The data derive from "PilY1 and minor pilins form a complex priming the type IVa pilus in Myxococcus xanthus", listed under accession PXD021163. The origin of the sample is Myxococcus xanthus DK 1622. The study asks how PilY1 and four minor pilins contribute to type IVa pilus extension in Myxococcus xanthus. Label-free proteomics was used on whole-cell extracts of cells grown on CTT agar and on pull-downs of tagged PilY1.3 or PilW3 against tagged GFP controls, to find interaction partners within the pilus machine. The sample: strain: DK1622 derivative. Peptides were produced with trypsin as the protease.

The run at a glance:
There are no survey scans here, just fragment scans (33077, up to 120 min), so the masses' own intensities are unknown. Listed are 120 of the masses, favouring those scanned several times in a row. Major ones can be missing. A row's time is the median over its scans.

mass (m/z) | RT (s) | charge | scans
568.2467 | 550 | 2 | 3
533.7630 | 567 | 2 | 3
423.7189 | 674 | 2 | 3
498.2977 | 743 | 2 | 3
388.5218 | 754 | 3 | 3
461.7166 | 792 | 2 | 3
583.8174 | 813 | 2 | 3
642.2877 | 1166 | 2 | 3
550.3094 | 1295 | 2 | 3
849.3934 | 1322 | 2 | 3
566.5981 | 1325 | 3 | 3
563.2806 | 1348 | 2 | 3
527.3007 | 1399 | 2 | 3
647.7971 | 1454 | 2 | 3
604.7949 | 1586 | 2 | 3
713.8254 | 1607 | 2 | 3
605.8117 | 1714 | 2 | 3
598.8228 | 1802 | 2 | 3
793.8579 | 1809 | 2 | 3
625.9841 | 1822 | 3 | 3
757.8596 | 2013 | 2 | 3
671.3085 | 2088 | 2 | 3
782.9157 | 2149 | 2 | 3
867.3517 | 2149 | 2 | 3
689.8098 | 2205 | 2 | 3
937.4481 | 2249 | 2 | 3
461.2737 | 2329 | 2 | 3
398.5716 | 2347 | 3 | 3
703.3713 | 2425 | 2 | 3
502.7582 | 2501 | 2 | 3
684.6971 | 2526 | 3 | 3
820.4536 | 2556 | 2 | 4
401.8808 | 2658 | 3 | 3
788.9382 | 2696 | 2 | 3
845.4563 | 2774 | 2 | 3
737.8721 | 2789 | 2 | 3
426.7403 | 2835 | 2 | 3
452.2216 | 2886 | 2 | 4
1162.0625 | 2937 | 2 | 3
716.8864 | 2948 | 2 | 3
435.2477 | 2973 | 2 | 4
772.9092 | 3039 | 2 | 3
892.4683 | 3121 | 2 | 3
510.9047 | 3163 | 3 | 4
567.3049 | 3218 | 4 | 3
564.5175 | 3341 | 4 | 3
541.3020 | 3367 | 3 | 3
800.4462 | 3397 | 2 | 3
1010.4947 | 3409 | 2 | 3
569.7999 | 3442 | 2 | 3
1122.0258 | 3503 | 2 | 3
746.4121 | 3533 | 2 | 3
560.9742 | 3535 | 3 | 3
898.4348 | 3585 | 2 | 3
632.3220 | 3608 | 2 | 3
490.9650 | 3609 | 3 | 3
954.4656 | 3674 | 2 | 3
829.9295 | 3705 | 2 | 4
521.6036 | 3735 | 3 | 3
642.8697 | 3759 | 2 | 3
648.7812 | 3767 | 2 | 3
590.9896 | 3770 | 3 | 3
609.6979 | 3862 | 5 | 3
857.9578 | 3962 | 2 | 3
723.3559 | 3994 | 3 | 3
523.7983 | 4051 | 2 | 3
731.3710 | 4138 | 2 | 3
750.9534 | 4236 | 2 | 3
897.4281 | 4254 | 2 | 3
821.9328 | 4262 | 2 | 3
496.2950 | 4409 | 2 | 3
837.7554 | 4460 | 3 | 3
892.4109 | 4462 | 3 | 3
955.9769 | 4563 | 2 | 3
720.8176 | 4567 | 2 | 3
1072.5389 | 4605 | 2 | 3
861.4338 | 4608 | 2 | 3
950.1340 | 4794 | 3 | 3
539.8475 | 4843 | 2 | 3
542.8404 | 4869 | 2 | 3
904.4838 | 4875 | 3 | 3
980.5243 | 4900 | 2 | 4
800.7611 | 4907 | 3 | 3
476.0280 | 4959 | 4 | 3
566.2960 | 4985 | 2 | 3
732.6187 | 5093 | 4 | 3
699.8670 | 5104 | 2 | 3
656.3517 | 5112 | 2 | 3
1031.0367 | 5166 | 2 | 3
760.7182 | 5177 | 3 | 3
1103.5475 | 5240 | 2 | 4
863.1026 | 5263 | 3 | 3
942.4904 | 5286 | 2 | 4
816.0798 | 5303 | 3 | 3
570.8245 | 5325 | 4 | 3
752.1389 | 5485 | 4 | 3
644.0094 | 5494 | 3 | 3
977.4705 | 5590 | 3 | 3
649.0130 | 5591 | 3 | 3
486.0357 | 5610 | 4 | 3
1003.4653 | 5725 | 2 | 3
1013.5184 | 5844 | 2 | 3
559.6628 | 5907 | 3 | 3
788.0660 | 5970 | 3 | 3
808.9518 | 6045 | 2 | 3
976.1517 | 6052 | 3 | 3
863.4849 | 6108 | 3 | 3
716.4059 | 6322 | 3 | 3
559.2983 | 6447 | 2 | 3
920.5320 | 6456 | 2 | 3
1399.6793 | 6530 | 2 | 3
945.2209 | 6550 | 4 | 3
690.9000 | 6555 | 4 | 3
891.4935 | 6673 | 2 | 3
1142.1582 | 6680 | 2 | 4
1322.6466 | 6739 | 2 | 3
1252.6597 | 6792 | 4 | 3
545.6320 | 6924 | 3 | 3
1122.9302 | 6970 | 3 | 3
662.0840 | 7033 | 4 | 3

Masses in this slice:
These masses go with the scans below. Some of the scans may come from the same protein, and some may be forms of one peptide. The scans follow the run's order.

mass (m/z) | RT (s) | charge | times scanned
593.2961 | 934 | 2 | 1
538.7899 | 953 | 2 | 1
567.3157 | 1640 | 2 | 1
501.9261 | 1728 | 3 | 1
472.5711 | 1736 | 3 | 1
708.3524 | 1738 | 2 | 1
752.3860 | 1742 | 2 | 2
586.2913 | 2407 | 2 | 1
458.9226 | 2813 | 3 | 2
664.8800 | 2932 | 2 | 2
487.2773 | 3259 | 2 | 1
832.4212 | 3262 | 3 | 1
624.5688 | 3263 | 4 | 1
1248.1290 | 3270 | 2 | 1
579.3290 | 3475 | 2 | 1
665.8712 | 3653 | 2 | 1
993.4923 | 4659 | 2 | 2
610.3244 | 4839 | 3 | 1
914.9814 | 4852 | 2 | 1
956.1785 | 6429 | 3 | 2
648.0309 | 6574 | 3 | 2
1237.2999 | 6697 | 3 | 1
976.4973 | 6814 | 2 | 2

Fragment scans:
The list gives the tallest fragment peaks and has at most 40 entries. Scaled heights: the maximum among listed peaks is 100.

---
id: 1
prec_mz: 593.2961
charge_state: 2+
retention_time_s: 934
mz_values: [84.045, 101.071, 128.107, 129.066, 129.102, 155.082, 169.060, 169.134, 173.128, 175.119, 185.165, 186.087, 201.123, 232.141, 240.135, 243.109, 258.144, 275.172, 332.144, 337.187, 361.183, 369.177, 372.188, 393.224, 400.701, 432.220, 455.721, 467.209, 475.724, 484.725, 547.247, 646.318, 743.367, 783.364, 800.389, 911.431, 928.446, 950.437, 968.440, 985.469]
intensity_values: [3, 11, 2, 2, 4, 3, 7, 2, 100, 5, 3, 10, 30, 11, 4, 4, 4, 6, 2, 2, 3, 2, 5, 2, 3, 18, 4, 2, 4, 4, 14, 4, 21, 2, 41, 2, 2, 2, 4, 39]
Fragment matches: 84.045 -> imm E-H2O | 101.071 -> imm Q | 155.082 -> internal GP | 173.128 -> a2 | 175.119 -> y1 | 186.087 -> internal GQ | 201.123 -> b2 | 232.141 -> y2 | 240.135 -> b3-H2O | 243.109 -> internal GQG | 258.144 -> b3 | 361.183 -> y3 | 369.177 -> b4-NH3 | 372.188 -> y7²⁺ | 400.701 -> y8²⁺ | 432.220 -> y4 | 455.721 -> y9-H2O²⁺ | 484.725 -> y10-NH3²⁺ | 547.247 -> y5 | 646.318 -> y6 | 743.367 -> y7 | 783.364 -> y8-NH3 | 800.389 -> y8 | 928.446 -> y9 | 968.440 -> y10-NH3 | 985.469 -> y10
Match: TVGQGPVDAEGR (0.99)
Protein: Polyketide synthase type I (MXAN_4300, Q1D4E8)

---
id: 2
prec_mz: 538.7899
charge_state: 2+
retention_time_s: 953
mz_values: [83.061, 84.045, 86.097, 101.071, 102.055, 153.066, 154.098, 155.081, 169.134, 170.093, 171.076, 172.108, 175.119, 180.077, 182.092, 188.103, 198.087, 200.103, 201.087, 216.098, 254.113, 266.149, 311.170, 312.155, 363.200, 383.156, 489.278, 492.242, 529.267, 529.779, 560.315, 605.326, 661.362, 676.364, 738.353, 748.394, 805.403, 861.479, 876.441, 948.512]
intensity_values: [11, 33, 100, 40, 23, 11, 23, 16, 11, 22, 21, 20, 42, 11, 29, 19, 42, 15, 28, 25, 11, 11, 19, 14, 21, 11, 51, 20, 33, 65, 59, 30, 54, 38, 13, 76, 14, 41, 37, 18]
Fragment matches: 84.045 -> imm Q-NH3 | 86.097 -> imm L/I | 101.071 -> a1 | 175.119 -> y1 | 188.103 -> a2 | 198.087 -> b2-H2O | 216.098 -> b2 | 311.170 -> b3-H2O | 312.155 -> b3-NH3 | 489.278 -> y5 | 529.779 -> prec-H2O²⁺ | 560.315 -> y6 | 661.362 -> y7 | 748.394 -> y8 | 861.479 -> y9 | 948.512 -> y10
Match: QSLSTAGGTVR (0.99)
Protein: Polyketide synthase type I (MXAN_4300, Q1D4E8)

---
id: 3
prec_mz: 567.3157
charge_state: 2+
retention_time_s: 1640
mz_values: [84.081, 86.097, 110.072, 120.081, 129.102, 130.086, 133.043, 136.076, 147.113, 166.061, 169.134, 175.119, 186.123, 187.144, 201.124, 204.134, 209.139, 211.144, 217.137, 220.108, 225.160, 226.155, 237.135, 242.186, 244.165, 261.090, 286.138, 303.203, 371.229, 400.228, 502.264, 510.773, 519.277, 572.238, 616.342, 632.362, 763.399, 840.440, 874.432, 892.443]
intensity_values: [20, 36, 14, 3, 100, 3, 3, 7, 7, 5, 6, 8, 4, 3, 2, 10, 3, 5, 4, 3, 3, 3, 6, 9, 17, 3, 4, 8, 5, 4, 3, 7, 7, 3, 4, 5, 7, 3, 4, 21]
Fragment matches: 84.081 -> imm K-NH3 | 86.097 -> imm L/I | 129.102 -> y1-H2O | 130.086 -> y1-NH3 | 147.113 -> y1 | 186.123 -> y2-H2O | 204.134 -> y2 | 225.160 -> b2-NH3 | 242.186 -> b2 | 286.138 -> internal EVG | 303.203 -> y3 | 371.229 -> b3 | 502.264 -> b4 | 510.773 -> y9²⁺ | 519.277 -> y5 | 632.362 -> y6 | 763.399 -> y7 | 874.432 -> y8-H2O | 892.443 -> y8
Match: LKEMISEVGK (0.99)
Protein: Polyketide synthase type I (MXAN_4300, Q1D4E8)

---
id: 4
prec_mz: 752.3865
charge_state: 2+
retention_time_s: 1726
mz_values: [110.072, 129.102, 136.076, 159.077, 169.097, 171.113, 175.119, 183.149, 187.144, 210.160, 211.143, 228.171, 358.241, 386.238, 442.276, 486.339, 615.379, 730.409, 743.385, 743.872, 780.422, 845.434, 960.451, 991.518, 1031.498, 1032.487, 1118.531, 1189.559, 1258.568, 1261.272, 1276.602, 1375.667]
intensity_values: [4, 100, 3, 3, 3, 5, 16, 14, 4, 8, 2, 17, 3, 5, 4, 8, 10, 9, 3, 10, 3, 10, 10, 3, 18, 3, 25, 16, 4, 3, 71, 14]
Fragment matches: 159.077 -> internal SA | 175.119 -> y1 | 210.160 -> b2-H2O | 211.143 -> b2-NH3 | 228.171 -> b2 | 358.241 -> a4 | 386.238 -> b4 | 486.339 -> y4 | 615.379 -> y5 | 730.409 -> y6 | 743.385 -> prec-H2O²⁺ | 743.872 -> prec-NH3²⁺ | 845.434 -> y7 | 960.451 -> y8 | 1031.498 -> y9 | 1118.531 -> y10 | 1189.559 -> y11 | 1276.602 -> y12 | 1375.667 -> y13
Match: KVSASADDDEVVLR (0.99)
Protein: Polyketide synthase type I (MXAN_4300, Q1D4E8)

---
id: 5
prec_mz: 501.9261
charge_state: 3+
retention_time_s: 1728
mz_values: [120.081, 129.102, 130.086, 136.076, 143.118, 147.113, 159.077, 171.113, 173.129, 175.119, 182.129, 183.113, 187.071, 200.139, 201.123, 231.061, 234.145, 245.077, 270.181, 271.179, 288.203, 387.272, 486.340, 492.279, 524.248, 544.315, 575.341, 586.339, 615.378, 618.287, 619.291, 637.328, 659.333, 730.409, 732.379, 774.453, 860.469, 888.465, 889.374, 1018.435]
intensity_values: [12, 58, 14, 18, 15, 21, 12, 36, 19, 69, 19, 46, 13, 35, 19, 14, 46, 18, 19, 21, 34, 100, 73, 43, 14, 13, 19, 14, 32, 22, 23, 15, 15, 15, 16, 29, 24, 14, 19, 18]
Same neutral mass as scan 4, in a different charge state and at about the same time. Shared peaks include that scan's y1, y4, y5 and y6.
Fragment matches: 175.119 -> y1 | 271.179 -> y2-NH3 | 288.203 -> y2 | 387.272 -> y3 | 486.340 -> y4 | 544.315 -> b6 | 615.378 -> y5 | 659.333 -> b7 | 730.409 -> y6 | 1018.435 -> b10
Match: KVSASADDDEVVLR (0.99)
Protein: Polyketide synthase type I (MXAN_4300, Q1D4E8)

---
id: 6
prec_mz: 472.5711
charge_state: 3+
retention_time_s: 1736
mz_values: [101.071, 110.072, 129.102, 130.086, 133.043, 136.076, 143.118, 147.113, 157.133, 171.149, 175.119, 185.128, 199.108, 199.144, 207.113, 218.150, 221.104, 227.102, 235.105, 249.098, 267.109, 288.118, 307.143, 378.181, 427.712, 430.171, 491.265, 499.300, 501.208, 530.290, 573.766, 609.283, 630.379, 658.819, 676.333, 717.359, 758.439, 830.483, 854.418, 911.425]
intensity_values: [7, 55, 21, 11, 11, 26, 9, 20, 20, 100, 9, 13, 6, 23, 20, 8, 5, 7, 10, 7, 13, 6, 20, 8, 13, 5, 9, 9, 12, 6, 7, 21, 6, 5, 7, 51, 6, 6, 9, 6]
Fragment matches: 110.072 -> imm H | 129.102 -> y1-H2O | 130.086 -> y1-NH3 | 133.043 -> imm C(cam) | 136.076 -> imm Y | 147.113 -> y1 | 157.133 -> internal LA-CO | 171.149 -> a2 | 185.128 -> internal LA | 199.108 -> internal PE-CO | 199.144 -> b2 | 207.113 -> internal AY-CO | 227.102 -> internal PE | 235.105 -> internal AY | 249.098 -> internal EH-H2O | 267.109 -> internal EH | 307.143 -> y2 | 378.181 -> y3 | 427.712 -> y7²⁺ | 430.171 -> internal YEH | 491.265 -> y4 | 501.208 -> internal AYEH | 573.766 -> y9²⁺ | 609.283 -> y10²⁺ | 658.819 -> y11²⁺ | 717.359 -> y6 | 854.418 -> y7
Match: VVAYEHPELAC[Carbamidomethyl]K (0.99)
Protein: Polyketide synthase type I (MXAN_4300, Q1D4E8)

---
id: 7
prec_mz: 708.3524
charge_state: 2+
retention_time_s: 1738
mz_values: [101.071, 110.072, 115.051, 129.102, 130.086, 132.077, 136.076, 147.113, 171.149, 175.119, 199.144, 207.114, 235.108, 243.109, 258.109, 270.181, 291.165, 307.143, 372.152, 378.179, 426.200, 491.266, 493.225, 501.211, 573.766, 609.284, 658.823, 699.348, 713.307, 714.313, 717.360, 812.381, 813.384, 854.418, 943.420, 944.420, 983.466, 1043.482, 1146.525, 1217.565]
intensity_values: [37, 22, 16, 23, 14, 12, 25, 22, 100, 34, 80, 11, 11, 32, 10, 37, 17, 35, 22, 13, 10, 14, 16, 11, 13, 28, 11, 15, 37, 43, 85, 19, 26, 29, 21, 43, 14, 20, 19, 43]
The same neutral mass as scan 6, in a different charge state and at about the same time. Recurring here: that scan's y2, y3, y4, y6, y7, y9²⁺, y10²⁺ and y11²⁺.
Fragment matches: 110.072 -> imm H | 129.102 -> y1-H2O | 130.086 -> y1-NH3 | 136.076 -> imm Y | 147.113 -> y1 | 171.149 -> a2 | 199.144 -> b2 | 207.114 -> internal AY-CO | 235.108 -> internal AY | 270.181 -> b3 | 307.143 -> y2 | 378.179 -> y3 | 491.266 -> y4 | 501.211 -> internal AYEH | 573.766 -> y9²⁺ | 609.284 -> y10²⁺ | 658.823 -> y11²⁺ | 699.348 -> b6 | 717.360 -> y6 | 854.418 -> y7 | 983.466 -> y8 | 1146.525 -> y9 | 1217.565 -> y10
Match: VVAYEHPELAC[Carbamidomethyl]K (0.99)
Protein: Polyketide synthase type I (MXAN_4300, Q1D4E8)
Likely also present: GGQEVMVGYSDSGK, 2+, precursor 707.32. Ions: 115.051 -> b2 | 243.109 -> b3 | 291.165 -> y3 | 372.152 -> b4 | 493.225 -> y5 | 713.307 -> y7 | 812.381 -> y8 | 943.420 -> y9

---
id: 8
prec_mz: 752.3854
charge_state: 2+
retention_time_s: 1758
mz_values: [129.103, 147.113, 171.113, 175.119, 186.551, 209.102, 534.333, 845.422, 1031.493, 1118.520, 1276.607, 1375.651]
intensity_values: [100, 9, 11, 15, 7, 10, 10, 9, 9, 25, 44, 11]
Same precursor as scan 4. Shared peaks include scan 4's y1, y7, y9, y10, y12 and y13.
Fragment matches: 175.119 -> y1 | 845.422 -> y7 | 1031.493 -> y9 | 1118.520 -> y10 | 1276.607 -> y12 | 1375.651 -> y13
Match: KVSASADDDEVVLR (0.90)
Protein: Polyketide synthase type I (MXAN_4300, Q1D4E8)

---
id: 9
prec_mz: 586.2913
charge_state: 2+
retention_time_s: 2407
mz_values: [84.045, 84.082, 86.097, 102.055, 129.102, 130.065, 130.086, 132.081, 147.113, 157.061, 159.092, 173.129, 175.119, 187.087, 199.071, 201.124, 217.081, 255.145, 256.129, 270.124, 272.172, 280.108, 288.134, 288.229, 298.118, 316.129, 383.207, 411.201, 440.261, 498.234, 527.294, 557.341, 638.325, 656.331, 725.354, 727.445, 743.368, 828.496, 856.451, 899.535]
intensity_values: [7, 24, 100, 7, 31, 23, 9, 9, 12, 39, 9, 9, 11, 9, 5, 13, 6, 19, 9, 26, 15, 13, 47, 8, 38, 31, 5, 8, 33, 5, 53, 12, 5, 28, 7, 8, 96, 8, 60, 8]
Fragment matches: 84.045 -> imm E-H2O | 86.097 -> imm L/I | 102.055 -> a1 | 159.092 -> imm W | 173.129 -> internal LS-CO | 175.119 -> y1 | 199.071 -> internal SE-H2O | 201.124 -> internal LS | 217.081 -> internal SE | 255.145 -> y2-NH3 | 256.129 -> internal SPA | 272.172 -> y2 | 288.134 -> a2 | 298.118 -> b2-H2O | 316.129 -> b2 | 411.201 -> b3-H2O | 440.261 -> y4 | 498.234 -> b4-H2O | 527.294 -> y5 | 638.325 -> y6-H2O | 656.331 -> y6 | 725.354 -> y7-H2O | 743.368 -> y7 | 856.451 -> y8
Match: EWLSESPAPR (0.99)
Protein: Polyketide synthase type I (MXAN_4300, Q1D4E8)

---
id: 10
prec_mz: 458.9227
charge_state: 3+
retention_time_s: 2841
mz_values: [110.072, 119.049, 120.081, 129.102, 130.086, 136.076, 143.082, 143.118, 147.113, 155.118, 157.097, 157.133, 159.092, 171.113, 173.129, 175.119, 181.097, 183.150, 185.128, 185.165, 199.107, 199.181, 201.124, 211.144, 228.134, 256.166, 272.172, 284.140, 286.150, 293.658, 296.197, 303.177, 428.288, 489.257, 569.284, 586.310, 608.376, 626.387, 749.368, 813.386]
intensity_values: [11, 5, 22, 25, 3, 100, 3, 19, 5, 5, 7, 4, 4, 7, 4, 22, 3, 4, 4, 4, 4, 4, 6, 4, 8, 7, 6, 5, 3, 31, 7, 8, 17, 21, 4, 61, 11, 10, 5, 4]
Fragment matches: 136.076 -> imm Y | 159.092 -> imm W | 171.113 -> internal PT-CO | 173.129 -> internal TV-CO | 175.119 -> y1 | 181.097 -> internal PT-H2O | 199.107 -> internal PT | 201.124 -> internal TV | 284.140 -> internal PW | 286.150 -> y2-NH3 | 293.658 -> y4²⁺ | 296.197 -> internal VVP | 303.177 -> y2 | 428.288 -> b4 | 489.257 -> y3 | 569.284 -> y4-NH3 | 586.310 -> y4 | 608.376 -> b6-H2O | 626.387 -> b6 | 749.368 -> y5
Match: KTVVPTYPWQR (0.99)
Protein: Polyketide synthase type I (MXAN_4300, Q1D4E8)

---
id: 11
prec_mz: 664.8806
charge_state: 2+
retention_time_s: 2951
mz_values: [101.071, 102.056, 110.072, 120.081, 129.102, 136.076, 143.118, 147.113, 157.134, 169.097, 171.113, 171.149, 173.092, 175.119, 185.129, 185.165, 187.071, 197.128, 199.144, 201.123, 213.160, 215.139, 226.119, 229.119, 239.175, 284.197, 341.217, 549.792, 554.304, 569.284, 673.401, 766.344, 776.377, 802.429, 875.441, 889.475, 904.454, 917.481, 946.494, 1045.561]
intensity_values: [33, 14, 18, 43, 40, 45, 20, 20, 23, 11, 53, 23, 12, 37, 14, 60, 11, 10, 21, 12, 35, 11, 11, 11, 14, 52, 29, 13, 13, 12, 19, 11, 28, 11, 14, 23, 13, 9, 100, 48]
Fragment matches: 101.071 -> imm Q | 102.056 -> imm E | 143.118 -> a2 | 171.113 -> b2 | 175.119 -> y1 | 284.197 -> b3 | 341.217 -> internal AIVG | 673.401 -> y6 | 889.475 -> y8 | 946.494 -> y9 | 1045.561 -> y10
Match: VAIVGSEQASVLR (0.99)
Protein: Polyketide synthase type I (MXAN_4300, Q1D4E8)

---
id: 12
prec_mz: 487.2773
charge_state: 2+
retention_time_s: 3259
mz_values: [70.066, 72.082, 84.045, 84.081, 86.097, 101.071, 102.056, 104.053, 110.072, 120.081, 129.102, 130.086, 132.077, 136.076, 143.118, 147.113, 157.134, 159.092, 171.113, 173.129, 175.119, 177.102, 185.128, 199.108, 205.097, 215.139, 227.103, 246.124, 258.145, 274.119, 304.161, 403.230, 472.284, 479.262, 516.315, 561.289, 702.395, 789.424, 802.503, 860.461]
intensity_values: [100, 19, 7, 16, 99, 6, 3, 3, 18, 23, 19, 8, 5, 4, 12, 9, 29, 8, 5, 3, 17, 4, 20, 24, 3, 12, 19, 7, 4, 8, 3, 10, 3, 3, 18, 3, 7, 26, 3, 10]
Fragment matches: 72.082 -> imm V | 84.045 -> imm E-H2O | 86.097 -> imm L/I | 102.056 -> imm E | 157.134 -> a2 | 159.092 -> imm W | 175.119 -> y1 | 185.128 -> b2 | 246.124 -> internal SW-CO | 274.119 -> internal SW | 304.161 -> y2 | 403.230 -> y3 | 516.315 -> y4 | 702.395 -> y5 | 789.424 -> y6 | 860.461 -> y7
Match: LASWLVER (0.99)
Protein: Polyketide synthase type I (MXAN_4300, Q1D4E8)

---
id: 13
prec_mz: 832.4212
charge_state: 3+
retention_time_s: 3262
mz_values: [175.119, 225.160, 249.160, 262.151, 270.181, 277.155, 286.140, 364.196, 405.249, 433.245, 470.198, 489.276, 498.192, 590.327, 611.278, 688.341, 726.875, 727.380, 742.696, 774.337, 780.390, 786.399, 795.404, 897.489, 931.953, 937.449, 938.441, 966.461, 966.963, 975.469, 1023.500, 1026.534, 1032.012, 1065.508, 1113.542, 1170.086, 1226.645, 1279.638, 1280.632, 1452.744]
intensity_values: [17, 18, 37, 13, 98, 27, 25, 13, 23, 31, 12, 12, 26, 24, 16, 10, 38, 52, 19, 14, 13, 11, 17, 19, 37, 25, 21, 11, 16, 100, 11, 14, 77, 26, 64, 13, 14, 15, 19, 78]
Fragment matches: 175.119 -> y1 | 249.160 -> internal IY-CO | 270.181 -> b3 | 277.155 -> internal IY | 364.196 -> y6²⁺ | 405.249 -> a4 | 433.245 -> b4 | 489.276 -> y4 | 590.327 -> y5 | 726.875 -> y13²⁺ | 727.380 -> y6 | 742.696 -> y20³⁺ | 780.390 -> y21³⁺ | 786.399 -> y14-H2O²⁺ | 795.404 -> y14²⁺ | 897.489 -> y8 | 931.953 -> y17²⁺ | 966.461 -> y18-H2O²⁺ | 966.963 -> y18-NH3²⁺ | 975.469 -> y18²⁺ | 1023.500 -> y19-NH3²⁺ | 1026.534 -> y9 | 1032.012 -> y19²⁺ | 1113.542 -> y20²⁺ | 1170.086 -> y21²⁺ | 1226.645 -> y11 | 1452.744 -> y13
Match: GVIYLSGSEHPESLEGLHTSVQR (0.99)
Protein: Polyketide synthase type I (MXAN_4300, Q1D4E8)
Likely also present: GDIVTIQGYVQNNSR, 2+, precursor 832.42. Ions: 262.151 -> y2 | 286.140 -> b3 | 937.449 -> y8 | 1065.508 -> y9 | 1279.638 -> y11

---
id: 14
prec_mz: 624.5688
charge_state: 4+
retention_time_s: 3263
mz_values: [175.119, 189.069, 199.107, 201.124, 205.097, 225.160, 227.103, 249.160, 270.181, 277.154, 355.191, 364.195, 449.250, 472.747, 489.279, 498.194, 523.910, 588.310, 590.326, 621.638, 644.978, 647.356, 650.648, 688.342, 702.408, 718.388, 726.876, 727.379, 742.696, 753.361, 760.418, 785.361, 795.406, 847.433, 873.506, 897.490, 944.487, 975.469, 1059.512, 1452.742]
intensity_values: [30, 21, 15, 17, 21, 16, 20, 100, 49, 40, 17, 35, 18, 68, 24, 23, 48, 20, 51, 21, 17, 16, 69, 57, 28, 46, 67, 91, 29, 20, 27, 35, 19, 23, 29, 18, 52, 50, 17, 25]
Same neutral mass as scan 13, in a different charge state and at about the same time. Recurring here: scan 13's y6, y6²⁺, y8, y13, y13²⁺, y14²⁺, y18²⁺ and y20³⁺.
Fragment matches: 175.119 -> y1 | 199.107 -> internal PE-CO | 201.124 -> internal LS | 227.103 -> internal PE | 249.160 -> internal IY-CO | 270.181 -> b3 | 277.154 -> internal IY | 355.191 -> y6-H2O²⁺ | 364.195 -> y6²⁺ | 449.250 -> y8²⁺ | 489.279 -> y4 | 590.326 -> y5 | 621.638 -> y17³⁺ | 650.648 -> y18³⁺ | 688.342 -> y19³⁺ | 726.876 -> y13²⁺ | 727.379 -> y6 | 742.696 -> y20³⁺ | 795.406 -> y14²⁺ | 897.490 -> y8 | 975.469 -> y18²⁺ | 1452.742 -> y13
Match: GVIYLSGSEHPESLEGLHTSVQR (0.99)
Protein: Polyketide synthase type I (MXAN_4300, Q1D4E8)

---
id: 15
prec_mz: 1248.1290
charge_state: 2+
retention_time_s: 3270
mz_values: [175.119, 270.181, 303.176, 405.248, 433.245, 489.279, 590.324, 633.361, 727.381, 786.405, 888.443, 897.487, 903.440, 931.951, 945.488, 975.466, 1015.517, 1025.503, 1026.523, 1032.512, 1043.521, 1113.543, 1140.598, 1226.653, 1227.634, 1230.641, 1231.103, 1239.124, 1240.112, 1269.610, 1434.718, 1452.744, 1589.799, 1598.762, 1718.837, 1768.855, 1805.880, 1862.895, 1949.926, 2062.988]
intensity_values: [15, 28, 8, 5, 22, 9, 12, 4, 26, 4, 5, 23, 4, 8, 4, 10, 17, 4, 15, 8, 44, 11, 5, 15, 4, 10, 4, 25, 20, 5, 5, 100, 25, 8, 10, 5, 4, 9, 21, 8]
Same neutral mass as scan 13, in a different charge state and at about the same time. Recurring here: that scan's y6, y8, y9, y11, y13, y17²⁺, y18²⁺ and y20²⁺.
Fragment matches: 175.119 -> y1 | 270.181 -> b3 | 303.176 -> y2 | 405.248 -> a4 | 433.245 -> b4 | 489.279 -> y4 | 590.324 -> y5 | 633.361 -> b6 | 727.381 -> y6 | 786.405 -> y14-H2O²⁺ | 888.443 -> b9-H2O | 897.487 -> y8 | 903.440 -> y16²⁺ | 931.951 -> y17²⁺ | 975.466 -> y18²⁺ | 1015.517 -> a10 | 1025.503 -> b10-H2O | 1026.523 -> y9 | 1043.521 -> b10 | 1113.543 -> y20²⁺ | 1226.653 -> y11 | 1239.124 -> prec-H2O²⁺ | 1269.610 -> b12 | 1434.718 -> y13-H2O | 1452.744 -> y13 | 1589.799 -> y14 | 1598.762 -> b15 | 1718.837 -> y15 | 1768.855 -> b17 | 1805.880 -> y16 | 1862.895 -> y17 | 1949.926 -> y18 | 2062.988 -> y19
Match: GVIYLSGSEHPESLEGLHTSVQR (0.99)
Protein: Polyketide synthase type I (MXAN_4300, Q1D4E8)

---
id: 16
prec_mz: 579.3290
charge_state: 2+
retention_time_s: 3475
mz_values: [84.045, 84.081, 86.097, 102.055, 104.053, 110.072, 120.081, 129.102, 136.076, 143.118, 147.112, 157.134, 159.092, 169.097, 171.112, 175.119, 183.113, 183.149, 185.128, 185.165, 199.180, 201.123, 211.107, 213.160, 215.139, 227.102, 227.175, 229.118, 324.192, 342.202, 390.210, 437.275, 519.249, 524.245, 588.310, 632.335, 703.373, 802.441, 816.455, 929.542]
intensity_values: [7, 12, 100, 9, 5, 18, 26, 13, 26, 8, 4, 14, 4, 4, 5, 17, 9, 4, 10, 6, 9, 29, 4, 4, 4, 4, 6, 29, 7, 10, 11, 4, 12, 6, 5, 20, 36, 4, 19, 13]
Fragment matches: 84.045 -> imm E-H2O | 86.097 -> imm L/I | 102.055 -> a1 | 157.134 -> internal LA-CO | 175.119 -> y1 | 185.128 -> internal LA | 185.165 -> internal VL-CO | 199.180 -> internal LL-CO | 201.123 -> a2 | 211.107 -> b2-H2O | 213.160 -> internal VL | 227.175 -> internal LL | 229.118 -> b2 | 324.192 -> b3-H2O | 342.202 -> b3 | 390.210 -> y4 | 437.275 -> b4-H2O | 519.249 -> y5 | 632.335 -> y6 | 703.373 -> y7 | 816.455 -> y8 | 929.542 -> y9
Match: EVLLALEGSAR (0.99)
Protein: Polyketide synthase type I (MXAN_4300, Q1D4E8)

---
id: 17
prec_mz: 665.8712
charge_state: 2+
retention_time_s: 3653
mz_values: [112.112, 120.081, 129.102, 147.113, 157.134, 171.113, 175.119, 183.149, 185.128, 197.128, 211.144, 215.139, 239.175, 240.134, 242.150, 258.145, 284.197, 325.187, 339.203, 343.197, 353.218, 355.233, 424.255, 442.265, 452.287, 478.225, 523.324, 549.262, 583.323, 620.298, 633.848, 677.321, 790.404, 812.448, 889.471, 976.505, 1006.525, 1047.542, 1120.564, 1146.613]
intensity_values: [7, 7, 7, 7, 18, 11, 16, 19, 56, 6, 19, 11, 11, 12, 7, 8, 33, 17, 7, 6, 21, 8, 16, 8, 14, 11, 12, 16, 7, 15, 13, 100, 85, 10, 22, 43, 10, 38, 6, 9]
Fragment matches: 157.134 -> a2 | 171.113 -> internal AV | 175.119 -> y1 | 185.128 -> b2 | 240.134 -> internal VAS-H2O | 242.150 -> internal AVA | 258.145 -> internal VAS | 284.197 -> b3 | 355.233 -> b4 | 424.255 -> b5-H2O | 442.265 -> b5 | 478.225 -> y4 | 523.324 -> b6-H2O | 549.262 -> y5 | 620.298 -> y6 | 677.321 -> y7 | 790.404 -> y8 | 889.471 -> y9 | 976.505 -> y10 | 1047.542 -> y11 | 1146.613 -> y12
Match: LAVASVLGAASSER (0.99)
Protein: Polyketide synthase type I (MXAN_4300, Q1D4E8)

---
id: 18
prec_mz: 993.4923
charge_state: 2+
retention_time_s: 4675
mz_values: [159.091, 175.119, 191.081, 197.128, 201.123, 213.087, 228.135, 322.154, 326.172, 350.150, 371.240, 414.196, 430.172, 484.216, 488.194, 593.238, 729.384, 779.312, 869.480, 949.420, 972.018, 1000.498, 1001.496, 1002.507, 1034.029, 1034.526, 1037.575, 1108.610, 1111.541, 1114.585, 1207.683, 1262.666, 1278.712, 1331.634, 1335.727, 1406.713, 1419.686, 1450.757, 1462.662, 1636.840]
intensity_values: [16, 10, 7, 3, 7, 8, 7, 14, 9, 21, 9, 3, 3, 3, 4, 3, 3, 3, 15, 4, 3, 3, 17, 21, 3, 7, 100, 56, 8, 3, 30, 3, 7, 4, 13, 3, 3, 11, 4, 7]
Fragment matches: 159.091 -> imm W | 175.119 -> y1 | 197.128 -> internal PV | 228.135 -> internal VQ | 322.154 -> a2 | 350.150 -> b2 | 371.240 -> y3 | 430.172 -> internal WDGA | 488.194 -> internal WWD | 779.312 -> b6 | 869.480 -> y8 | 949.420 -> b8 | 1037.575 -> y10 | 1108.610 -> y11 | 1207.683 -> y12 | 1278.712 -> y13 | 1335.727 -> y14 | 1450.757 -> y15 | 1636.840 -> y16
Match: YWWDGAVAPAPSSVQPVR (0.90)
Protein: Polyketide synthase type I (MXAN_4300, Q1D4E8)

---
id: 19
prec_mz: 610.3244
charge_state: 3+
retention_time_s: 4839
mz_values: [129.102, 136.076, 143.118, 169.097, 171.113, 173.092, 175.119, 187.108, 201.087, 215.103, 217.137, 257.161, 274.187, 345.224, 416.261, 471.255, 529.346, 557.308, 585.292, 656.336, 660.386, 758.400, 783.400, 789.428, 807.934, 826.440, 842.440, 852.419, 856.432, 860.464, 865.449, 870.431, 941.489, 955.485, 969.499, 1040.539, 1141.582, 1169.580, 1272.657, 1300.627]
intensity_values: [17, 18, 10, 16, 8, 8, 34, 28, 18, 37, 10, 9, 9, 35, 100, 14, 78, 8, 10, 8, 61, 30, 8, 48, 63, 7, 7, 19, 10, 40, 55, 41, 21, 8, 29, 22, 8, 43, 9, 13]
Fragment matches: 143.118 -> internal VA-CO | 171.113 -> internal VA | 173.092 -> internal AE-CO | 175.119 -> y1 | 187.108 -> a2 | 201.087 -> internal AE | 215.103 -> b2 | 257.161 -> y2-NH3 | 274.187 -> y2 | 345.224 -> y3 | 416.261 -> y4 | 529.346 -> y5 | 557.308 -> b5 | 585.292 -> b11²⁺ | 660.386 -> y6 | 758.400 -> y14²⁺ | 783.400 -> b7 | 789.428 -> y7 | 807.934 -> y15²⁺ | 842.440 -> a8 | 852.419 -> b8-H2O | 860.464 -> y8 | 865.449 -> y16²⁺ | 870.431 -> b8 | 969.499 -> b9 | 1040.539 -> b10 | 1141.582 -> a11 | 1169.580 -> b11 | 1272.657 -> y12 | 1300.627 -> b12
Match: VDVSRPESVAEMLAAVR (0.99)
Protein: Polyketide synthase type I (MXAN_4300, Q1D4E8)

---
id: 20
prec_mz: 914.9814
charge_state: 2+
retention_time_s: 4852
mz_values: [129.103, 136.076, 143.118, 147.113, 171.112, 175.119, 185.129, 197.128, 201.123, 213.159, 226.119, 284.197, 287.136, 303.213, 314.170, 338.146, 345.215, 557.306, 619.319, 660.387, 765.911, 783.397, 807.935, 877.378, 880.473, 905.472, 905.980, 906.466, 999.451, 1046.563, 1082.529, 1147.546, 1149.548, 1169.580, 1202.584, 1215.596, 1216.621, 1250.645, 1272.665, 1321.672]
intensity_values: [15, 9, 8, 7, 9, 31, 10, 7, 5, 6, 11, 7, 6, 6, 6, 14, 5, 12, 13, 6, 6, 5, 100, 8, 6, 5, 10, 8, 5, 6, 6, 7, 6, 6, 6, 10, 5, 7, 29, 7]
The same neutral mass as scan 19, at another charge and at about the same time. Shared peaks include that scan's b5, b7, b11, y1, y6, y12 and y15²⁺.
Fragment matches: 143.118 -> internal VA-CO | 171.112 -> internal VA | 175.119 -> y1 | 185.129 -> internal LA | 314.170 -> b3 | 557.306 -> b5 | 660.387 -> y6 | 783.397 -> b7 | 807.935 -> y15²⁺ | 905.980 -> prec-H2O²⁺ | 906.466 -> prec-NH3²⁺ | 1046.563 -> y10 | 1169.580 -> b11 | 1272.665 -> y12
Match: VDVSRPESVAEMLAAVR (0.90)
Protein: Polyketide synthase type I (MXAN_4300, Q1D4E8)

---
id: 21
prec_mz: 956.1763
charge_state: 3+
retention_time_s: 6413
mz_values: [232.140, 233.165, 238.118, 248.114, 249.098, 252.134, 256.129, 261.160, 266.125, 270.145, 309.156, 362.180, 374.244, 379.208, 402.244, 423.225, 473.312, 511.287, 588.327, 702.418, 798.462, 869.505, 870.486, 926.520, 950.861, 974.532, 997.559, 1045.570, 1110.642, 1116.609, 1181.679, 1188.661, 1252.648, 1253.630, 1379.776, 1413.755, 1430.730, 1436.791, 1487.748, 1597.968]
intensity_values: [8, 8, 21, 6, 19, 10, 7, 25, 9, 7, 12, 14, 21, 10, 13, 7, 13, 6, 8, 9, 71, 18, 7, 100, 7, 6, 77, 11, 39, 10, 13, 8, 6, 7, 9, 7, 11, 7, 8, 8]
Fragment matches: 232.140 -> y2 | 233.165 -> a2 | 238.118 -> internal GPT-H2O | 252.134 -> internal PTA-H2O | 256.129 -> internal GPT | 261.160 -> b2 | 270.145 -> internal PTA | 374.244 -> b3 | 402.244 -> y4 | 473.312 -> b4 | 511.287 -> internal PTAIAG | 588.327 -> y5 | 702.418 -> b6 | 798.462 -> y7 | 869.505 -> y8 | 926.520 -> y9 | 974.532 -> b9 | 997.559 -> y10 | 1045.570 -> b10 | 1110.642 -> y11 | 1116.609 -> b11 | 1181.679 -> y12 | 1379.776 -> y14 | 1430.730 -> b15 | 1436.791 -> y15 | 1487.748 -> b16
Match: LFLVTQGSQAADGAAGPTAIAGAPLWGLGR (0.99)
Protein: Polyketide synthase type I (MXAN_4300, Q1D4E8)

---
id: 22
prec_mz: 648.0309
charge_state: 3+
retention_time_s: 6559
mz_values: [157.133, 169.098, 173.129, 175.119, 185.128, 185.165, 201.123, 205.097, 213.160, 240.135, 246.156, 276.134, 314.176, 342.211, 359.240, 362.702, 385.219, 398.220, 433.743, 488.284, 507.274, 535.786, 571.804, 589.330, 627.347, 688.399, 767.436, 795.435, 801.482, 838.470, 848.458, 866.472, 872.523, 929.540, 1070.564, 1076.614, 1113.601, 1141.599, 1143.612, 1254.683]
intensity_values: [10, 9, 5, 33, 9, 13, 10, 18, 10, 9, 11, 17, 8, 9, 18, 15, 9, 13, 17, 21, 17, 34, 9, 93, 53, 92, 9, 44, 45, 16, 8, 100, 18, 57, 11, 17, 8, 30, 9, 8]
Fragment matches: 157.133 -> internal AL-CO | 169.098 -> internal PA | 173.129 -> internal VT-CO | 175.119 -> y1 | 185.128 -> internal AL | 185.165 -> internal LV-CO | 201.123 -> internal VT | 205.097 -> internal FG | 213.160 -> internal LV | 240.135 -> internal PAA | 246.156 -> y2 | 276.134 -> internal AFG | 314.176 -> b5²⁺ | 342.211 -> y3-NH3 | 359.240 -> y3 | 362.702 -> b6²⁺ | 385.219 -> b3 | 398.220 -> b7²⁺ | 433.743 -> b8²⁺ | 488.284 -> y4 | 507.274 -> b9²⁺ | 535.786 -> b10²⁺ | 589.330 -> y5 | 627.347 -> b5 | 688.399 -> y6 | 767.436 -> a7 | 795.435 -> b7 | 801.482 -> y7 | 848.458 -> b8-H2O | 866.472 -> b8 | 872.523 -> y8 | 929.540 -> y9 | 1070.564 -> b10 | 1076.614 -> y10 | 1113.601 -> a11 | 1141.599 -> b11 | 1254.683 -> b12
Match: RIDIEPAAFGALVTELAR (0.99)
Protein: Polyketide synthase type I (MXAN_4300, Q1D4E8)

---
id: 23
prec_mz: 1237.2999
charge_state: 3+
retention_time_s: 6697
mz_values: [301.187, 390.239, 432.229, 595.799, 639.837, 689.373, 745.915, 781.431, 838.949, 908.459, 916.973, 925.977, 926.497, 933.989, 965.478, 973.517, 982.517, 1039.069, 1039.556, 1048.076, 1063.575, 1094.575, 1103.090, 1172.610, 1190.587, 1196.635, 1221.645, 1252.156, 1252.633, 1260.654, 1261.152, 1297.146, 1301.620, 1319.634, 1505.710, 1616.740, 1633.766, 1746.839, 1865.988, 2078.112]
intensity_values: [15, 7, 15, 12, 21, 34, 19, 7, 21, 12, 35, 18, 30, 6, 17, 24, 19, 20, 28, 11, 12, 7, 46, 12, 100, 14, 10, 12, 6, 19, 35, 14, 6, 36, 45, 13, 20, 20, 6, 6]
Fragment matches: 301.187 -> y3 | 432.229 -> y4 | 595.799 -> y11²⁺ | 639.837 -> b14²⁺ | 689.373 -> b15²⁺ | 745.915 -> b16²⁺ | 781.431 -> b17²⁺ | 838.949 -> b18²⁺ | 908.459 -> y8 | 916.973 -> b20-H2O²⁺ | 925.977 -> b20²⁺ | 965.478 -> y9 | 973.517 -> b21-H2O²⁺ | 982.517 -> b21²⁺ | 1039.069 -> b22²⁺ | 1063.575 -> b11 | 1094.575 -> b23-NH3²⁺ | 1103.090 -> b23²⁺ | 1190.587 -> y11 | 1221.645 -> b13 | 1252.156 -> b25-NH3²⁺ | 1260.654 -> b25²⁺ | 1261.152 -> b25²⁺ iso1 | 1301.620 -> y12-H2O | 1319.634 -> y12 | 1505.710 -> y13 | 1616.740 -> y14-NH3 | 1633.766 -> y14 | 1746.839 -> y15
Match: RGGAPLGGIFHSAGVLADSSLLQWEPQGFETVMGPK (0.90)
Protein: Polyketide synthase type I (MXAN_4300, Q1D4E8)

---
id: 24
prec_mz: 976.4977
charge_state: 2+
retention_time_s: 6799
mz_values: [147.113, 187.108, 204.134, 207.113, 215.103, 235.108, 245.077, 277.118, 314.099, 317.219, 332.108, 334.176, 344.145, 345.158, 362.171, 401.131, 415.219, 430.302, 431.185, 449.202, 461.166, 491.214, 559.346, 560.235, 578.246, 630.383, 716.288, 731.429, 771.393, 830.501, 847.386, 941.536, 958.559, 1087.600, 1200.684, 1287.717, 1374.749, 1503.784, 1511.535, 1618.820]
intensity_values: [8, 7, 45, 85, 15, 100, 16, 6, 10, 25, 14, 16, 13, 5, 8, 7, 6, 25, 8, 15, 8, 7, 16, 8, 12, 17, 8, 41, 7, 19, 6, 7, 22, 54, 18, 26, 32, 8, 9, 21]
Fragment matches: 147.113 -> y1 | 187.108 -> y2-NH3 | 204.134 -> y2 | 207.113 -> a2 | 215.103 -> internal VD | 235.108 -> b2 | 245.077 -> internal DE | 314.099 -> internal DES-H2O | 317.219 -> y3 | 332.108 -> internal DES | 334.176 -> b3 | 344.145 -> internal VDE | 362.171 -> internal FVD | 415.219 -> internal TAEL | 430.302 -> y4 | 449.202 -> b4 | 491.214 -> internal FVDE | 559.346 -> y5 | 560.235 -> b5-H2O | 578.246 -> b5 | 630.383 -> y6 | 731.429 -> y7 | 830.501 -> y8 | 847.386 -> b8-H2O | 941.536 -> y9-NH3 | 958.559 -> y9 | 1087.600 -> y10 | 1200.684 -> y11 | 1287.717 -> y12 | 1374.749 -> y13 | 1503.784 -> y14 | 1618.820 -> y15
Match: SFVDESSIEQVTAELLGK (0.99)
Protein: Polyketide synthase type I (MXAN_4300, Q1D4E8)

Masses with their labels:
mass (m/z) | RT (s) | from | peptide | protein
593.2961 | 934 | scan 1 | TVGQGPVDAEGR | Polyketide synthase type I (Q1D4E8)
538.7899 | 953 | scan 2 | QSLSTAGGTVR | Polyketide synthase type I (Q1D4E8)
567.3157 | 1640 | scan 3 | LKEMISEVGK | Polyketide synthase type I (Q1D4E8)
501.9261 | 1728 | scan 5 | KVSASADDDEVVLR | Polyketide synthase type I (Q1D4E8)
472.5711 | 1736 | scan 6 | VVAYEHPELAC[Carbamidomethyl]K | Polyketide synthase type I (Q1D4E8)
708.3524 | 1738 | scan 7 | VVAYEHPELAC[Carbamidomethyl]K | Polyketide synthase type I (Q1D4E8)
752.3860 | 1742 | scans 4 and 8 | KVSASADDDEVVLR | Polyketide synthase type I (Q1D4E8)
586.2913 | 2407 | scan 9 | EWLSESPAPR | Polyketide synthase type I (Q1D4E8)
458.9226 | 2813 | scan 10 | KTVVPTYPWQR | Polyketide synthase type I (Q1D4E8)
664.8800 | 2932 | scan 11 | VAIVGSEQASVLR | Polyketide synthase type I (Q1D4E8)
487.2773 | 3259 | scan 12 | LASWLVER | Polyketide synthase type I (Q1D4E8)
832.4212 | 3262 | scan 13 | GVIYLSGSEHPESLEGLHTSVQR | Polyketide synthase type I (Q1D4E8)
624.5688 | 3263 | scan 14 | GVIYLSGSEHPESLEGLHTSVQR | Polyketide synthase type I (Q1D4E8)
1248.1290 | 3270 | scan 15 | GVIYLSGSEHPESLEGLHTSVQR | Polyketide synthase type I (Q1D4E8)
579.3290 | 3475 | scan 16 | EVLLALEGSAR | Polyketide synthase type I (Q1D4E8)
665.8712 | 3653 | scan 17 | LAVASVLGAASSER | Polyketide synthase type I (Q1D4E8)
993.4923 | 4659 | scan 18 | YWWDGAVAPAPSSVQPVR | Polyketide synthase type I (Q1D4E8)
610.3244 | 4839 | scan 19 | VDVSRPESVAEMLAAVR | Polyketide synthase type I (Q1D4E8)
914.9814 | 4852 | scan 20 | VDVSRPESVAEMLAAVR | Polyketide synthase type I (Q1D4E8)
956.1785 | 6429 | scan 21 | LFLVTQGSQAADGAAGPTAIAGAPLWGLGR | Polyketide synthase type I (Q1D4E8)
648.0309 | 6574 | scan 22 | RIDIEPAAFGALVTELAR | Polyketide synthase type I (Q1D4E8)
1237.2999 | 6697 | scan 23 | RGGAPLGGIFHSAGVLADSSLLQWEPQGFETVMGPK | Polyketide synthase type I (Q1D4E8)
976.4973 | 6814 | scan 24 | SFVDESSIEQVTAELLGK | Polyketide synthase type I (Q1D4E8)

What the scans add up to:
- Scans 1, 2, 3, 4, 5, 6, 7, 8, 9, 10, 11, 12, 13, 14, 15, 16, 17, 18, 19, 20, 21, 22, 23 and 24: 18 peptides of Polyketide synthase type I (MXAN_4300, Q1D4E8). These scans cover residues 797-807, 810-827, 844-855, 871-927, 950-1023, 1066-1073, 1109-1161, 1315-1325, 1333-1342 and 1383-1414 of its 1422 residues.